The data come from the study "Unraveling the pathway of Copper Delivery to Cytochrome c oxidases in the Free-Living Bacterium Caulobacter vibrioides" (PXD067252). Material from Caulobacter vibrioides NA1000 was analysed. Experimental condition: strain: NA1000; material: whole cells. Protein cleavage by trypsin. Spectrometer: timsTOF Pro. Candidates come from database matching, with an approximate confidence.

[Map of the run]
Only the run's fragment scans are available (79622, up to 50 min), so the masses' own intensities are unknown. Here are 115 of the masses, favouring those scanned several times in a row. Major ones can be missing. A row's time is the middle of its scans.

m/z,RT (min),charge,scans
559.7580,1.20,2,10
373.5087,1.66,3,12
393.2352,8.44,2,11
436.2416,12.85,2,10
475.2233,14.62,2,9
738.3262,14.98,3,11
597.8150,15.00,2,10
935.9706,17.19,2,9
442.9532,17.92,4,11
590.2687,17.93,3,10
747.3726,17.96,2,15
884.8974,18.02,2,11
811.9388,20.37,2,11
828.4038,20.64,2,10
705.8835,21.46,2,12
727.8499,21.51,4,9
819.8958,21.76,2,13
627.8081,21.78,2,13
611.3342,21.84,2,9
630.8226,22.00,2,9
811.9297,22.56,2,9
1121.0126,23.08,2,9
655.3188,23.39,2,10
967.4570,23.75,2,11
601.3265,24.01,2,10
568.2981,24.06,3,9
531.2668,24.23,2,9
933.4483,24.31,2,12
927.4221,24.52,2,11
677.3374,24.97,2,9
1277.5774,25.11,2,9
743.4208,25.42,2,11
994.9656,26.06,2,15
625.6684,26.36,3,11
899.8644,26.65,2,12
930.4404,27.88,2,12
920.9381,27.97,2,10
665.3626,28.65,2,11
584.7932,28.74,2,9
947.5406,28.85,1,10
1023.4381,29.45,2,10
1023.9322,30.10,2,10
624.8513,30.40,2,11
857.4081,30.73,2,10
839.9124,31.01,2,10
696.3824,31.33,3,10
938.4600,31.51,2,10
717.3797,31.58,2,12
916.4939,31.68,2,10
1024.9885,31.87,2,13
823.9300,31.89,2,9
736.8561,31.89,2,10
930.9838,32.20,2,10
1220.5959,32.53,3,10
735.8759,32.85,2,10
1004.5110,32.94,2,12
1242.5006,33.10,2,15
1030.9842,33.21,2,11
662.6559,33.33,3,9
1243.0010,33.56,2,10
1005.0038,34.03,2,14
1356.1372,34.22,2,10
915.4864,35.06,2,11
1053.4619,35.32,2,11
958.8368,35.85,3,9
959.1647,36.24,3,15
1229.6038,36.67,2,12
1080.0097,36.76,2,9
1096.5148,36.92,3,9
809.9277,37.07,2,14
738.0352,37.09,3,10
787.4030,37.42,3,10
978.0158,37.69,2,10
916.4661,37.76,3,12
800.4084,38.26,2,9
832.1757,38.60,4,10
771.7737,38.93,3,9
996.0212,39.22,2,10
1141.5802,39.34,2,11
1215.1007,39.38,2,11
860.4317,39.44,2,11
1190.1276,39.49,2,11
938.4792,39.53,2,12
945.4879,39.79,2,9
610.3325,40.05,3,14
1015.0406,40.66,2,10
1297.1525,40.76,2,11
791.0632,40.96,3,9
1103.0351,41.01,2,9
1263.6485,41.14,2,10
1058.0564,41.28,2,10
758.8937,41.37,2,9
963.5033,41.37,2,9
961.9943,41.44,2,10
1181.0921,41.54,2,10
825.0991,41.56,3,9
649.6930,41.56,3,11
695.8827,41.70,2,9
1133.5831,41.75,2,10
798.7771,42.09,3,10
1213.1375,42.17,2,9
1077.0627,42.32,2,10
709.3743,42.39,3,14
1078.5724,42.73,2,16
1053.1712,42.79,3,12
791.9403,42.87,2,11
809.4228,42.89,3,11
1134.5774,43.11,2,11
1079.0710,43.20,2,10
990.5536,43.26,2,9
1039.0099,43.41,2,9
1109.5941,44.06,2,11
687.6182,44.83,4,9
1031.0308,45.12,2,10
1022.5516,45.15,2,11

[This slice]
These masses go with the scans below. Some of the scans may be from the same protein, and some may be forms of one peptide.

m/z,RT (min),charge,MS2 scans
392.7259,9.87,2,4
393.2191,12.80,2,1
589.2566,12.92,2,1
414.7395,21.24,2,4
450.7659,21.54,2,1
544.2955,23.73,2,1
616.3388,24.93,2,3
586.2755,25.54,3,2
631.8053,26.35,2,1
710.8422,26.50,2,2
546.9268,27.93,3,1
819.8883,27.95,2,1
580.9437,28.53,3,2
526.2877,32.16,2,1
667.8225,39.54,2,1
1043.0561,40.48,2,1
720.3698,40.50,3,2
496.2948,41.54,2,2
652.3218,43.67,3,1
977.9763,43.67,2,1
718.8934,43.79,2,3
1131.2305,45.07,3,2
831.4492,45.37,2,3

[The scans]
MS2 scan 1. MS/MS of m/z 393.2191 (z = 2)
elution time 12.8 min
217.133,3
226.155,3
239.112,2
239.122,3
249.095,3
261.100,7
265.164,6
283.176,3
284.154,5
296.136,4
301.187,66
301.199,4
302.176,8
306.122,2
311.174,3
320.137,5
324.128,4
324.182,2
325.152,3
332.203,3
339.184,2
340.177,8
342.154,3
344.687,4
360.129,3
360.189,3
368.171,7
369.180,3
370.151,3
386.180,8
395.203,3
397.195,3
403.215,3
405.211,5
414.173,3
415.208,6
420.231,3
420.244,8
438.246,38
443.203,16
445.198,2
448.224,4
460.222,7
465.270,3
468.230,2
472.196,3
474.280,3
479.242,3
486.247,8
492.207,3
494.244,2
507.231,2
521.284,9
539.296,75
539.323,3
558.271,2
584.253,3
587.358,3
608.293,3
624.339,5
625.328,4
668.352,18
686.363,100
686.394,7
Annotation:
- 226.16: y2-H2O
- 239.11: internal TH
- 283.18: y3-H2O
- 296.14: internal THG
- 301.19: y3
- 368.17: internal FTH-H2O
- 386.18: internal FTH
- 438.25: y4
- 443.20: internal FTHG
- 521.28: y5-H2O
- 539.30: y5
- 668.35: y6-H2O
- 686.36: y6
ID: VFTHGPK [secure]

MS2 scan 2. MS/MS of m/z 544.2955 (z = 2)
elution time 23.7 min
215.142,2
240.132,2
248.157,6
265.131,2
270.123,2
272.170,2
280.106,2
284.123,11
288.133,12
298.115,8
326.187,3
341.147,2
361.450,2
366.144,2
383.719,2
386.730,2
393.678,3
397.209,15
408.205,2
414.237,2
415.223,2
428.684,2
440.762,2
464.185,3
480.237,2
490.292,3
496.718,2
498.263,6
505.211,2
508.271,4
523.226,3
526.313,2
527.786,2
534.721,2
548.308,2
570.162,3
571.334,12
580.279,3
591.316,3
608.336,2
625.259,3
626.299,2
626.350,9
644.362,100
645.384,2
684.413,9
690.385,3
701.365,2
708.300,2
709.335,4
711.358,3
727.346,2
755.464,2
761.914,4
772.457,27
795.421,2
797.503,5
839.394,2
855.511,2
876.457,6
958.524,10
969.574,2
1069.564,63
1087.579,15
Annotation:
- 248.16: y2
- 284.12: internal PGE
- 288.13: a2
- 298.12: b2-H2O
- 386.73: y7^2
- 397.21: internal PGEL
- 490.29: y4
- 580.28: b5-H2O
- 626.35: y6-H2O
- 644.36: y6
- 709.34: b6-H2O
- 727.35: b6
- 772.46: y7
- 958.52: y8
- 1087.58: prec
ID: EWKPGELTK [secure]

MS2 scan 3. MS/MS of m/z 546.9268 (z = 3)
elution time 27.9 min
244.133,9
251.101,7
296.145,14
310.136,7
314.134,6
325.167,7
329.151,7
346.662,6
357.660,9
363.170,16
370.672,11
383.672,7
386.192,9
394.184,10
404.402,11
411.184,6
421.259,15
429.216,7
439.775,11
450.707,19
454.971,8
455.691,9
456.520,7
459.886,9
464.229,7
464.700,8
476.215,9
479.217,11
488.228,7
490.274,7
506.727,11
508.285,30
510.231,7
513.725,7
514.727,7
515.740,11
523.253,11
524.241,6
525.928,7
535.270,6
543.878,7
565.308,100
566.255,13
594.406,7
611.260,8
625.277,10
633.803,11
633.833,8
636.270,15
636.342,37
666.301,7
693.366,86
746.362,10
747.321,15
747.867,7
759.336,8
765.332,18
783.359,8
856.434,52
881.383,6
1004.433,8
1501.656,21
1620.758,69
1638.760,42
Annotation:
- 251.10: internal SY
- 421.26: y3
- 464.70: b7-H2O^2
- 490.27: y4-H2O
- 508.29: y4
- 510.23: b4
- 565.31: y5
- 566.26: b10^2
- 633.80: y11^2
- 636.34: y6
- 693.37: y7
- 746.36: y13-H2O^2
- 765.33: b6-H2O
- 856.43: y8
- 1638.76: prec
ID: EDKHWSYGAGSFVR [secure]

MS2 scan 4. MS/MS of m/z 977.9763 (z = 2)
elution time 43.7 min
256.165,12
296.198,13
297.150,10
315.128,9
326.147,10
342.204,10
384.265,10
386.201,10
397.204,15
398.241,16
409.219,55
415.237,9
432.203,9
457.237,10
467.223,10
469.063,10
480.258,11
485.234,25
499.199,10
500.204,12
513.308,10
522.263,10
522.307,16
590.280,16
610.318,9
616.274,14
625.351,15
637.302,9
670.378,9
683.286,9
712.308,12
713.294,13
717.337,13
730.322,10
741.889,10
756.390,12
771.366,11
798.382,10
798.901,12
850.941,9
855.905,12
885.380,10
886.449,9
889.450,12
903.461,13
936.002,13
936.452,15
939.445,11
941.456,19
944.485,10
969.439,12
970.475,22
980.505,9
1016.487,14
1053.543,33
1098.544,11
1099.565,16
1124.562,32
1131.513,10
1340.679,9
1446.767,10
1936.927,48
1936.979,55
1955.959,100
Annotation:
- 409.22: y3
- 457.24: a6
- 467.22: b6-H2O
- 485.23: b6
- 522.31: y4
- 616.27: b7
- 712.31: b8-H2O
- 713.29: b8-NH3
- 730.32: b8
- 771.37: y14^2
- 798.38: y15-NH3^2
- 885.38: b10-NH3
- 1053.54: y9
- 1124.56: y10
ID: AGDVAAMNTALDAMTIAYR [probable]

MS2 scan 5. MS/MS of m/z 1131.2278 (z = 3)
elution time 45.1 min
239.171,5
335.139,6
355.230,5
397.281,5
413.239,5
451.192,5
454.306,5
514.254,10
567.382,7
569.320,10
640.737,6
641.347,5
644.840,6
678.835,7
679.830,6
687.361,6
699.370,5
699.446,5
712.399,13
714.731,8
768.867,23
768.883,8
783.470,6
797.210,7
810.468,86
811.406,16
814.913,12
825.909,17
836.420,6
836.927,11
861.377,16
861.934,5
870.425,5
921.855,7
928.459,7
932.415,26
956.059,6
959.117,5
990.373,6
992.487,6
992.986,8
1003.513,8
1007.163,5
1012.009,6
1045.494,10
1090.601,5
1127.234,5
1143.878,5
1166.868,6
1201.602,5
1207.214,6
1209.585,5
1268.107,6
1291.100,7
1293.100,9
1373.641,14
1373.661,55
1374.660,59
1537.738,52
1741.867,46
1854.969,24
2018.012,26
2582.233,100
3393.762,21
Annotation: no assignments
ID: unidentified
Part of the spectrum fits: VALLQDGIPLNDSGNYAIYPNQQMDSELIAK, charge 3, m/z 1130.90; its peaks: b4 397.28, b8 810.47, b17 1741.87, b18 1854.97, b19 2018.01

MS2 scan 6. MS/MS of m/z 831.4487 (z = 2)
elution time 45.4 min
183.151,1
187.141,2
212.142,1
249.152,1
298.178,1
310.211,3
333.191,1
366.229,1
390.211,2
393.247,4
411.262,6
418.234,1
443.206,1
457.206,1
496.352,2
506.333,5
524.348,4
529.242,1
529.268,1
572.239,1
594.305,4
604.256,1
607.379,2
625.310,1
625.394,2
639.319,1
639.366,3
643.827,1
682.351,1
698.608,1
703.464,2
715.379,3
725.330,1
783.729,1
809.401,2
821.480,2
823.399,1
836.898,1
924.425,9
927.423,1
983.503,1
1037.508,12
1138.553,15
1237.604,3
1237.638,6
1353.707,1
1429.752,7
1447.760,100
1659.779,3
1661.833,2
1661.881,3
Annotation:
- 187.14: a2
- 310.21: internal PLV
- 333.19: y2
- 390.21: y3
- 411.26: internal PLVT
- 496.35: a5
- 506.33: b5-H2O
- 524.35: b5
- 594.31: y5
- 607.38: b6-H2O
- 625.39: b6
- 715.38: y13-H2O^2
- 809.40: y7
- 924.43: y8
- 1037.51: y9
- 1138.55: y10
- 1237.64: y11
- 1429.75: y13-H2O
- 1447.76: y13
ID: TIPLVTIDNTFGGWK [secure]

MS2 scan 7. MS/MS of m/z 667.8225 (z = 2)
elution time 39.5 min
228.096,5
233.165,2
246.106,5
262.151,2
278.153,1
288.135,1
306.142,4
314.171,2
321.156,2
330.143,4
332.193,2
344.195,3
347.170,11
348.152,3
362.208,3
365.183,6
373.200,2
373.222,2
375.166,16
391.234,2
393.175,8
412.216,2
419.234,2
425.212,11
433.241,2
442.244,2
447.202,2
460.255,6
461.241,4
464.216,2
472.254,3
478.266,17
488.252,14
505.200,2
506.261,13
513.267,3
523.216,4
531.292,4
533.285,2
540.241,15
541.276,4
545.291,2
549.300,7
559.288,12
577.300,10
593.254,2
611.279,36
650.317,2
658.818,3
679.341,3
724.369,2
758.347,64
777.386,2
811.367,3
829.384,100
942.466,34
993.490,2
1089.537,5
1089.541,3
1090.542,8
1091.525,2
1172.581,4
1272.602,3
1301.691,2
Annotation: no assignments
ID: no reliable match

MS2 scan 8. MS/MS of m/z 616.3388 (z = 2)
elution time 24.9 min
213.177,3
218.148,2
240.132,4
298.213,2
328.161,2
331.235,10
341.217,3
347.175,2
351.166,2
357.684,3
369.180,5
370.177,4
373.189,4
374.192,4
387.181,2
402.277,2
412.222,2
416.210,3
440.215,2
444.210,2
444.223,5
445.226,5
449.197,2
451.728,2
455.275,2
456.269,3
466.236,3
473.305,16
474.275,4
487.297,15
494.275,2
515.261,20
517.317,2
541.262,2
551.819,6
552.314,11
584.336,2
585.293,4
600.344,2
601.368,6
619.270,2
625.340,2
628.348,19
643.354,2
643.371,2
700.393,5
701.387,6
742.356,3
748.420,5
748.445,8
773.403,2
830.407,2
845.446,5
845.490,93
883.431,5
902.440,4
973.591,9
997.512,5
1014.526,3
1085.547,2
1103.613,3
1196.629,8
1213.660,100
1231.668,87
Annotation:
- 218.15: y2
- 331.24: y3
- 369.18: b3-H2O
- 373.19: internal PFQ
- 387.18: b3
- 402.28: y4
- 444.22: internal PFQA
- 466.24: b4-H2O
- 473.31: y5
- 487.30: y9^2
- 515.26: internal PFQAA
- 551.82: y10^2
- 584.34: y6-NH3
- 601.37: y6
- 628.35: internal PFQAAL
- 748.45: y7
- 830.41: b7
- 845.49: y8
- 883.43: b8-H2O
- 973.59: y9
- 997.51: b9-NH3
- 1014.53: b9
- 1085.55: b10
- 1231.67: prec
ID: EEKPFQAALAK [secure]

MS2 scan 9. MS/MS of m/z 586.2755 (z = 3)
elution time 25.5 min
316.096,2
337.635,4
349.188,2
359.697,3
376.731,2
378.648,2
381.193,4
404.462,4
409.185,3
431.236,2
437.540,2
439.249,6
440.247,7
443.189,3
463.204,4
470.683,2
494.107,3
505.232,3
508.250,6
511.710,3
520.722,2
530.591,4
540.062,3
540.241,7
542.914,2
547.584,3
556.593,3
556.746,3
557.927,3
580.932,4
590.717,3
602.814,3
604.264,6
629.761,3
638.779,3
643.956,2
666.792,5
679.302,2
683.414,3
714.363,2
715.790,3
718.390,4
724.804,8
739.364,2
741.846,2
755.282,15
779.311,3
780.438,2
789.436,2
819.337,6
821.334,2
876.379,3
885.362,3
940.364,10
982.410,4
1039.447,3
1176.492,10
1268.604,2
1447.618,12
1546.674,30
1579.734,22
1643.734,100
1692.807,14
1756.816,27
Annotation:
- 359.70: b7^2
- 409.19: internal DGVH
- 470.68: y8^2
- 511.71: y9-NH3^2
- 629.76: y11-NH3^2
- 666.79: y12^2
- 715.79: y13-NH3^2
- 718.39: b7
- 755.28: y6
- 940.36: y8
- 1039.45: y9
- 1176.49: y10
- 1447.62: y13
- 1546.67: y14
- 1579.73: y15-CH4SO
- 1643.73: y15
- 1756.82: prec
ID: LPVDGVHVGQSDM(+15.99)AC(+57.02)R [secure]

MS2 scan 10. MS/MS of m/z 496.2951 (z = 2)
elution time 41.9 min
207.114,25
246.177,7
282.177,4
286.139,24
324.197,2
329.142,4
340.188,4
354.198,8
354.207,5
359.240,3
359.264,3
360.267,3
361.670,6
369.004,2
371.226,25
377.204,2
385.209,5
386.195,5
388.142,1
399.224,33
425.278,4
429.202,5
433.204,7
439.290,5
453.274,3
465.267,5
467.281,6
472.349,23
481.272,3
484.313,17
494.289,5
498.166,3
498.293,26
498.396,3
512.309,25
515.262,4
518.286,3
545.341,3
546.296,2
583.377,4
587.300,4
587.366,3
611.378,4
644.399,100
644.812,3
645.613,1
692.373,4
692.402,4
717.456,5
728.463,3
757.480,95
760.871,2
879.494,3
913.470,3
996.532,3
Annotation:
- 207.11: a2
- 246.18: y2
- 286.14: internal LGD
- 359.26: y3
- 399.22: internal LGDI
- 433.20: internal FLGD
- 472.35: y4
- 587.37: y5
- 644.40: y6
- 757.48: y7
ID: SFLGDILVK [secure]

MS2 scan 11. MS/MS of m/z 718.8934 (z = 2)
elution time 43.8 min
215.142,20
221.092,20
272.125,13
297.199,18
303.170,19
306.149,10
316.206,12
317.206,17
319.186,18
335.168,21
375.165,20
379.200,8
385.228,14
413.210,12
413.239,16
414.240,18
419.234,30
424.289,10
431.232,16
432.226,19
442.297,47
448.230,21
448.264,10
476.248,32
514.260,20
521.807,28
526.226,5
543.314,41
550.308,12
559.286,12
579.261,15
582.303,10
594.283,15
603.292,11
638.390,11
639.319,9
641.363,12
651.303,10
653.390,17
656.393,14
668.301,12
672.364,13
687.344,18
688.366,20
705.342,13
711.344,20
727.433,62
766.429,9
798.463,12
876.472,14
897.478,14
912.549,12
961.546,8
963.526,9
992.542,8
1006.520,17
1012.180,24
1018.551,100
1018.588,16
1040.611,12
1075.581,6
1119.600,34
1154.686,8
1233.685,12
Annotation:
- 413.21: y4-NH3
- 413.24: internal ALLD
- 419.23: b4
- 476.25: b5
- 543.31: y5
- 638.39: y6-H2O
- 639.32: b6
- 656.39: y6
- 727.43: y7
- 798.46: y8
- 876.47: b9-H2O
- 961.55: y9
- 1018.55: y10
- 1119.60: y11
ID: GFITGYAALLDPAK [secure]

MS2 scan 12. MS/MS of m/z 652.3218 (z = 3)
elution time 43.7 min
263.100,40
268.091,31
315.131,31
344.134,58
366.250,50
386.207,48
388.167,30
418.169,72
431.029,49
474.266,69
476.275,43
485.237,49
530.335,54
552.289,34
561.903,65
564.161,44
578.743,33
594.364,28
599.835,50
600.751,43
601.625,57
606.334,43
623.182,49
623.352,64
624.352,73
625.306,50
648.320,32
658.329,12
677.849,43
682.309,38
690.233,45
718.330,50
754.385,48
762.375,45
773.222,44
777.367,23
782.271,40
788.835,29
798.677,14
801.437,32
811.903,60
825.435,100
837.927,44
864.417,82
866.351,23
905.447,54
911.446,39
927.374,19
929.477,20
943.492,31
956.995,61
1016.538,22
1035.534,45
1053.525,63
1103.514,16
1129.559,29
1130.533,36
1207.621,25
Annotation:
- 388.17: internal AAMN
- 485.24: b6
- 606.33: y5-NH3
- 623.35: y5
- 754.39: y6
- 762.38: y14-H2O^2
- 825.44: y7
- 905.45: y17-NH3^2
- 1035.53: y9-H2O
- 1053.53: y9
- 1130.53: b12
- 1207.62: y11-H2O
ID: AGDVAAMNTALDAMTIAYR [probable]

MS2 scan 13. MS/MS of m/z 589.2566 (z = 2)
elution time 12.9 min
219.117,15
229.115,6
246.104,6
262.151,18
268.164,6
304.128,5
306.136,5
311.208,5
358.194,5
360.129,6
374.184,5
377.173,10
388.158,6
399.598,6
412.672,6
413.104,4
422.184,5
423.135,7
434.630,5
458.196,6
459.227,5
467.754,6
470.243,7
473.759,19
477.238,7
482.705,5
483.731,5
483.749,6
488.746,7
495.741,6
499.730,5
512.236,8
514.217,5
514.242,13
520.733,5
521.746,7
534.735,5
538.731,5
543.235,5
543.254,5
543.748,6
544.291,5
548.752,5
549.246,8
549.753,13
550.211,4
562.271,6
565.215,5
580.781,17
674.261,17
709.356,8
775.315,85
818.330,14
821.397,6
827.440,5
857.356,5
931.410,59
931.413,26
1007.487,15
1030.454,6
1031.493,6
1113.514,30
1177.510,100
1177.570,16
Annotation:
- 219.12: a2
- 262.15: y2
- 304.13: b3
- 377.17: y3
- 388.16: y6^2
- 514.24: y4
- 674.26: y5
- 775.32: y6
- 857.36: y7-NH3
- 931.41: y8
- 1030.45: y9
ID: M(+15.99)VGVTC(+57.02)HDSR [secure]

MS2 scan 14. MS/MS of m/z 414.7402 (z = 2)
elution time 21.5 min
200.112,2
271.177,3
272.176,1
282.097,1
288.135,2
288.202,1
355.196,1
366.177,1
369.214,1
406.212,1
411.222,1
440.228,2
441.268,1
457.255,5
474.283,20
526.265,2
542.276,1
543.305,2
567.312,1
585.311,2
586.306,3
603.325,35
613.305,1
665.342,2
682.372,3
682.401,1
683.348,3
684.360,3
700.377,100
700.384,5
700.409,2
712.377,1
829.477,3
Annotation: no assignments
ID: not identified

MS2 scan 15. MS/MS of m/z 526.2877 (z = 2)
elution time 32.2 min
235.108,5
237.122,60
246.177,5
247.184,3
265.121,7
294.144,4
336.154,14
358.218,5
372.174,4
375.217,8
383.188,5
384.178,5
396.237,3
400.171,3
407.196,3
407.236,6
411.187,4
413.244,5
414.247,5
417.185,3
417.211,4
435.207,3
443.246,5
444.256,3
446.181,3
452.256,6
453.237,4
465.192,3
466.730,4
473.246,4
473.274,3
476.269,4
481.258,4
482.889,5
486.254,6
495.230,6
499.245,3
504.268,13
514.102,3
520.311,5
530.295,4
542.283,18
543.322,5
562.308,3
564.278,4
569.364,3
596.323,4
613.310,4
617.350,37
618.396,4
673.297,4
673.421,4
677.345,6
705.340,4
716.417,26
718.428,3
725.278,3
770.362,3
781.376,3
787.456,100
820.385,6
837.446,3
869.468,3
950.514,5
Annotation:
- 235.11: internal YA
- 237.12: a2
- 246.18: y2
- 265.12: b2
- 336.15: b3
- 372.17: internal LEE
- 375.22: y3
- 417.21: b4-H2O
- 486.25: y4-H2O
- 504.27: y4
- 530.30: b5-H2O
- 617.35: y5
- 677.35: b6
- 716.42: y6
- 787.46: y7
- 950.51: y8
ID: TYAVLEEVK [secure]

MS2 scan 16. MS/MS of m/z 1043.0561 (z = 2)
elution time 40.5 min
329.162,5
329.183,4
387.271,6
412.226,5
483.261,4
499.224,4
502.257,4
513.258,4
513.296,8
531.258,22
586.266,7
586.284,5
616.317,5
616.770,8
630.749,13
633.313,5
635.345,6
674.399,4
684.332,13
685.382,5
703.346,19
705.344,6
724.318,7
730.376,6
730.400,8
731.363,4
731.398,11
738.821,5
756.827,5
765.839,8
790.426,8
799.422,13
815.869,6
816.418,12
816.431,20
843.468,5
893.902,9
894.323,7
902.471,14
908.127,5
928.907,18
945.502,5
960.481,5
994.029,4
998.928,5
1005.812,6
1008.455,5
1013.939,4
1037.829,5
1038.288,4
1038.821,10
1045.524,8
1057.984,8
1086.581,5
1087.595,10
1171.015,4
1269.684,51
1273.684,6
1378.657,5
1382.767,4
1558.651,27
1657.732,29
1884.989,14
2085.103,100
Annotation:
- 329.18: b4
- 531.26: b6
- 616.32: y5-NH3
- 635.35: y11^2
- 703.35: b8
- 816.43: b9
- 843.47: y7
- 1269.68: y11
- 1382.77: y12
- 1884.99: y18
- 2085.10: prec
ID: VTGAMATALPTIDIPHTTFK [probable]
Apparently also in the isolation window: YEDHDAYGAHTLGQVGAAWALNDNATVLR, charge 3, m/z 1043.50; its peaks: y3 387.27, b7 894.32, y8 902.47, b14 1558.65, b15 1657.73

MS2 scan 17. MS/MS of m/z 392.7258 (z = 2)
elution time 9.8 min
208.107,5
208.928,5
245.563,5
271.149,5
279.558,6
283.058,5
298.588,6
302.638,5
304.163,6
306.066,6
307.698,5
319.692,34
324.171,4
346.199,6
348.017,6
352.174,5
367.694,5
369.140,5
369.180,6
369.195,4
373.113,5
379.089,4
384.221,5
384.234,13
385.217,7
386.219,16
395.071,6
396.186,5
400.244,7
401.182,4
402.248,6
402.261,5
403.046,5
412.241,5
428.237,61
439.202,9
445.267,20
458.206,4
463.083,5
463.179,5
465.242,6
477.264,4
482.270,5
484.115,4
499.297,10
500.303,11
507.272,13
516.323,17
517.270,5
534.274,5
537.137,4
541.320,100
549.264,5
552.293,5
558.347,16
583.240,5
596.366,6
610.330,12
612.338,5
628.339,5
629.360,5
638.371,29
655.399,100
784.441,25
Annotation: no assignments
ID: no reliable match

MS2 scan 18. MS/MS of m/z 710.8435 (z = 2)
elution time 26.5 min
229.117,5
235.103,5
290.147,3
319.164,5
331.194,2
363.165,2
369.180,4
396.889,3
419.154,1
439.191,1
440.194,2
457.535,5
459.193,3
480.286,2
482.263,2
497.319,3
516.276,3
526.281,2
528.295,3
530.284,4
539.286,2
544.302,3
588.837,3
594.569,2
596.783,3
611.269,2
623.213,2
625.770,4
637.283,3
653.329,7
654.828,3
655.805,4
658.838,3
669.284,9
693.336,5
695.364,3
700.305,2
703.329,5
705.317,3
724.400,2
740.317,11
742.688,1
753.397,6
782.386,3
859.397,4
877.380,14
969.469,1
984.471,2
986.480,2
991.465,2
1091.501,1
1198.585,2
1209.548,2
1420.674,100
Annotation:
- 229.12: b2
- 290.15: y2
- 439.19: y7^2
- 526.28: b5-H2O
- 544.30: b5
- 596.78: y10^2
- 653.33: y11^2
- 669.28: y5
- 740.32: y6
- 877.38: y7
- 984.47: b9-H2O
- 1091.50: y9
- 1420.67: prec
ID: DLTTLHASYEDR [secure]

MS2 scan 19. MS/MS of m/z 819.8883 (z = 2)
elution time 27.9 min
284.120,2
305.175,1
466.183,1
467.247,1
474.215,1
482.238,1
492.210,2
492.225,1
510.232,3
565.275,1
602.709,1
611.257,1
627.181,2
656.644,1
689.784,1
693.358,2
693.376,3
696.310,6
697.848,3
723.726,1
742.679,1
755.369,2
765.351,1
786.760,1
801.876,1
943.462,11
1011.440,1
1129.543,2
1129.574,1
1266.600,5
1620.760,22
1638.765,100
Annotation:
- 482.24: a4
- 492.23: b4-H2O
- 510.23: b4
- 565.28: y10^2
- 693.38: y7
- 696.31: b5
- 697.85: y12^2
- 755.37: y13^2
- 943.46: y9
- 1129.54: y10
- 1266.60: y11
- 1638.77: prec
ID: EDKHWSYGAGSFVR [probable]

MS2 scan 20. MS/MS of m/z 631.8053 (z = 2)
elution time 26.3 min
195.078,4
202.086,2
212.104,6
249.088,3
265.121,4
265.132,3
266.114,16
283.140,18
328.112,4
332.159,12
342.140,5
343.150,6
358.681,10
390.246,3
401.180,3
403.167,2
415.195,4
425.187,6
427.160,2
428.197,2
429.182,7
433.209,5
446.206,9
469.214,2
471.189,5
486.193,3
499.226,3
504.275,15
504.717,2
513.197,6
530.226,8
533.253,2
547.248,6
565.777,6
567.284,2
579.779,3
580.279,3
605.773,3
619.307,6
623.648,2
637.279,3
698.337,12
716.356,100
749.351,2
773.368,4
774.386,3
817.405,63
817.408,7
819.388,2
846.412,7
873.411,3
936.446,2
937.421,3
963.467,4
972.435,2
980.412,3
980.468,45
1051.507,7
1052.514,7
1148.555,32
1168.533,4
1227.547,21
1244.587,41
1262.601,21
Annotation:
- 195.08: b2-NH3
- 212.10: b2
- 265.13: b3-H2O
- 266.11: b3-NH3
- 283.14: b3
- 328.11: internal PDD
- 332.16: internal PAY
- 358.68: y6^2
- 428.20: b4-H2O
- 429.18: b4-NH3
- 433.21: internal PAYT
- 446.21: b4
- 504.28: y4
- 530.23: b5-NH3
- 547.25: b5
- 565.78: y10-H2O^2
- 619.31: y5
- 698.34: y6-H2O
- 716.36: y6
- 817.41: y7
- 980.47: y8
- 1051.51: y9
- 1052.51: y9 13C
- 1148.56: y10
- 1262.60: prec
ID: NPAYTPDDLTR [secure]

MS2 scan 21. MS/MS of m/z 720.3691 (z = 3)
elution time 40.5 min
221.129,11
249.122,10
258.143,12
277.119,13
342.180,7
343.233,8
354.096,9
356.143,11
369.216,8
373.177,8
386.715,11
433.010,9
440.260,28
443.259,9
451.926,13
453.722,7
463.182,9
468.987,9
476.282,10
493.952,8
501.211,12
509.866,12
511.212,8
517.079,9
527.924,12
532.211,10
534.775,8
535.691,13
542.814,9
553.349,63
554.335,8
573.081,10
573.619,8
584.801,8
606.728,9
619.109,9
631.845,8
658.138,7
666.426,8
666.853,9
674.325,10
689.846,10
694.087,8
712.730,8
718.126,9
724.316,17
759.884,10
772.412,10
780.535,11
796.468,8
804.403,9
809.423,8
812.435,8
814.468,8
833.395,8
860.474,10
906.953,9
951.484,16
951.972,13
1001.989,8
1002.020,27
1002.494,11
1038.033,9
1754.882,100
Annotation:
- 258.14: b3
- 343.23: y3
- 386.72: y7^2
- 443.26: y8^2
- 631.85: y11^2
- 772.41: y7
- 804.40: y14^2
- 951.48: y16^2
- 1001.99: y17^2
- 1002.49: y17^2 13C
- 1754.88: y15
ID: GVTFFESETYLIEGDKPVK [probable]

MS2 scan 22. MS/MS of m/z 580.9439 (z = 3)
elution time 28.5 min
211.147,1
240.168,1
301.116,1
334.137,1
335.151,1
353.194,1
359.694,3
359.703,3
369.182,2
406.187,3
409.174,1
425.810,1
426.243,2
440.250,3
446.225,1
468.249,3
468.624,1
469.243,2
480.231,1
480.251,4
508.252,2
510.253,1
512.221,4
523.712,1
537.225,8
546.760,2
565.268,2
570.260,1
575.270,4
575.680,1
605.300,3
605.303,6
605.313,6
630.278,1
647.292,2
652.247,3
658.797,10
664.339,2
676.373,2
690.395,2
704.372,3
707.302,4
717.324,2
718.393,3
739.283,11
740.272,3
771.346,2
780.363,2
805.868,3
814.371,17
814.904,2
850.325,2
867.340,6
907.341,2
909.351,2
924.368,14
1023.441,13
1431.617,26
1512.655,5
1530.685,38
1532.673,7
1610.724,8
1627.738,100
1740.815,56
Relative to scan 9, the neutral mass is about 15.99 Da lighter. The peaks in common include that scan's b7 and b7^2. Shifted by that mass, divided by the ion's charge: that scan's y6 to 739.28, y8 to 924.37, y9 to 1023.44, y12^2 to 658.80, y13 to 1431.62.
Annotation:
- 211.15: b2
- 335.15: y2
- 359.69: b7^2
- 406.19: y3
- 468.25: internal PVDGV
- 512.22: y9^2
- 537.23: y4
- 575.27: prec-NH3^3
- 605.30: internal PVDGVH
- 630.28: y11^2
- 652.25: y5
- 658.80: y12^2
- 690.40: a7
- 707.30: y13-H2O^2
- 718.39: b7
- 739.28: y6
- 805.87: y15-NH3^2
- 814.37: y15^2
- 850.33: y7-NH3
- 867.34: y7
- 907.34: y8-NH3
- 924.37: y8
- 1023.44: y9
- 1431.62: y13
- 1512.66: y14-H2O
- 1530.69: y14
- 1610.72: y15-NH3
- 1627.74: y15
- 1740.82: prec
ID: LPVDGVHVGQSDMAC(+57.02)R [secure]

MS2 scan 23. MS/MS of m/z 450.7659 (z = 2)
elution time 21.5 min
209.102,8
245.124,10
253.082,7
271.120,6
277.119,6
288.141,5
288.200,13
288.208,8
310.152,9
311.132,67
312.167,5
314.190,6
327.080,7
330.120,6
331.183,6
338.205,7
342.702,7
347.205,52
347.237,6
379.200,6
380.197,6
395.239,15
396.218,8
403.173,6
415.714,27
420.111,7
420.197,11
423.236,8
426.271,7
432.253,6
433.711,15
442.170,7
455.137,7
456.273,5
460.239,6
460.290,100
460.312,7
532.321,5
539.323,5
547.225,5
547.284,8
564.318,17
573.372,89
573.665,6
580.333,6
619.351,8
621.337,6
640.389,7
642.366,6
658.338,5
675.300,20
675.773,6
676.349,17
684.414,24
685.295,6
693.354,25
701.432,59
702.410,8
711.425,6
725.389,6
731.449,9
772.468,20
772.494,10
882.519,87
Annotation:
- 310.15: b3-H2O
- 311.13: b3-NH3
- 347.21: y3
- 423.24: b4-H2O
- 426.27: internal AQLI
- 460.29: y4
- 573.37: y5
- 701.43: y6
- 772.47: y7
ID: QAQLITAR [secure]

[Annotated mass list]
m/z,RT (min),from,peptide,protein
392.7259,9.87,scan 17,not assigned,-
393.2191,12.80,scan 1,VFTHGPK,"Serine protease, peptidase family S9A (A0A0H3CD87)"
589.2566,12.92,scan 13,M(+15.99)VGVTC(+57.02)HDSR,thiE
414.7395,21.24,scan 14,not assigned,-
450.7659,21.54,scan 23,QAQLITAR,Cystine transport system permease protein (A0A0H3C842)
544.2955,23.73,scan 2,EWKPGELTK,"Serine protease, peptidase family S9A (A0A0H3CD87)"
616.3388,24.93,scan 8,EEKPFQAALAK,Glucosyltransferase (A0A0H3C602)
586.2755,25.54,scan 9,LPVDGVHVGQSDM(+15.99)AC(+57.02)R,thiE
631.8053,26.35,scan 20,NPAYTPDDLTR,M16 family peptidase (A0A0H3CB39)
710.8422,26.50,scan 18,DLTTLHASYEDR,Methyl-accepting chemotaxis protein (A0A0H3C5P6)
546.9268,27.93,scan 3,EDKHWSYGAGSFVR,M16 family peptidase (A0A0H3CB39)
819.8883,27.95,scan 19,EDKHWSYGAGSFVR,M16 family peptidase (A0A0H3CB39)
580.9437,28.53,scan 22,LPVDGVHVGQSDMAC(+57.02)R,thiE
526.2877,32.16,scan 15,TYAVLEEVK,putR
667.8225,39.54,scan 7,not assigned,-
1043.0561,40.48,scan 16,VTGAMATALPTIDIPHTTFK,M16 family peptidase (A0A0H3CB39)
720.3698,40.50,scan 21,GVTFFESETYLIEGDKPVK,"Serine protease, peptidase family S9A (A0A0H3CD87)"
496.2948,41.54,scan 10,SFLGDILVK,putR
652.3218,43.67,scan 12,AGDVAAMNTALDAMTIAYR,Methyl-accepting chemotaxis protein (A0A0H3C5P6)
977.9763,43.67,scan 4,AGDVAAMNTALDAMTIAYR,Methyl-accepting chemotaxis protein (A0A0H3C5P6)
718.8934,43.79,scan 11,GFITGYAALLDPAK,putR
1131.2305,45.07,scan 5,not assigned,-
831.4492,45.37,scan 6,TIPLVTIDNTFGGWK,"ABC-type sulfate transport system, periplasmic component (A0A0H3C475)"

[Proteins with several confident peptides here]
- Scans 1, 2 and 21: 3 peptides of Serine protease, peptidase family S9A (CCNA_03802, A0A0H3CD87). These scans cover residues 221-229, 281-299 and 387-393 of its 718 residues.
- Scans 3, 16, 19 and 20: 3 peptides of M16 family peptidase (CCNA_02661, A0A0H3CB39). These scans cover residues 46-65, 609-619 and 779-792 of its 935 residues.
- Scans 4, 12 and 18: 2 peptides of Methyl-accepting chemotaxis protein (CCNA_00538, A0A0H3C5P6). These scans cover residues 82-93 and 134-152 of its 598 residues.
- Scans 9, 13 and 22: 2 peptides of Thiamine-phosphate synthase (thiE, A0A0H3CD41). These scans cover residues 79-94 and 104-113 of its 214 residues.
- Scans 10, 11 and 15: 3 peptides of Leucine-responsive regulatory family protein PutR (putR, A0A0H3C6G2). These scans cover residues 50-63, 123-131 and 140-148 of its 155 residues.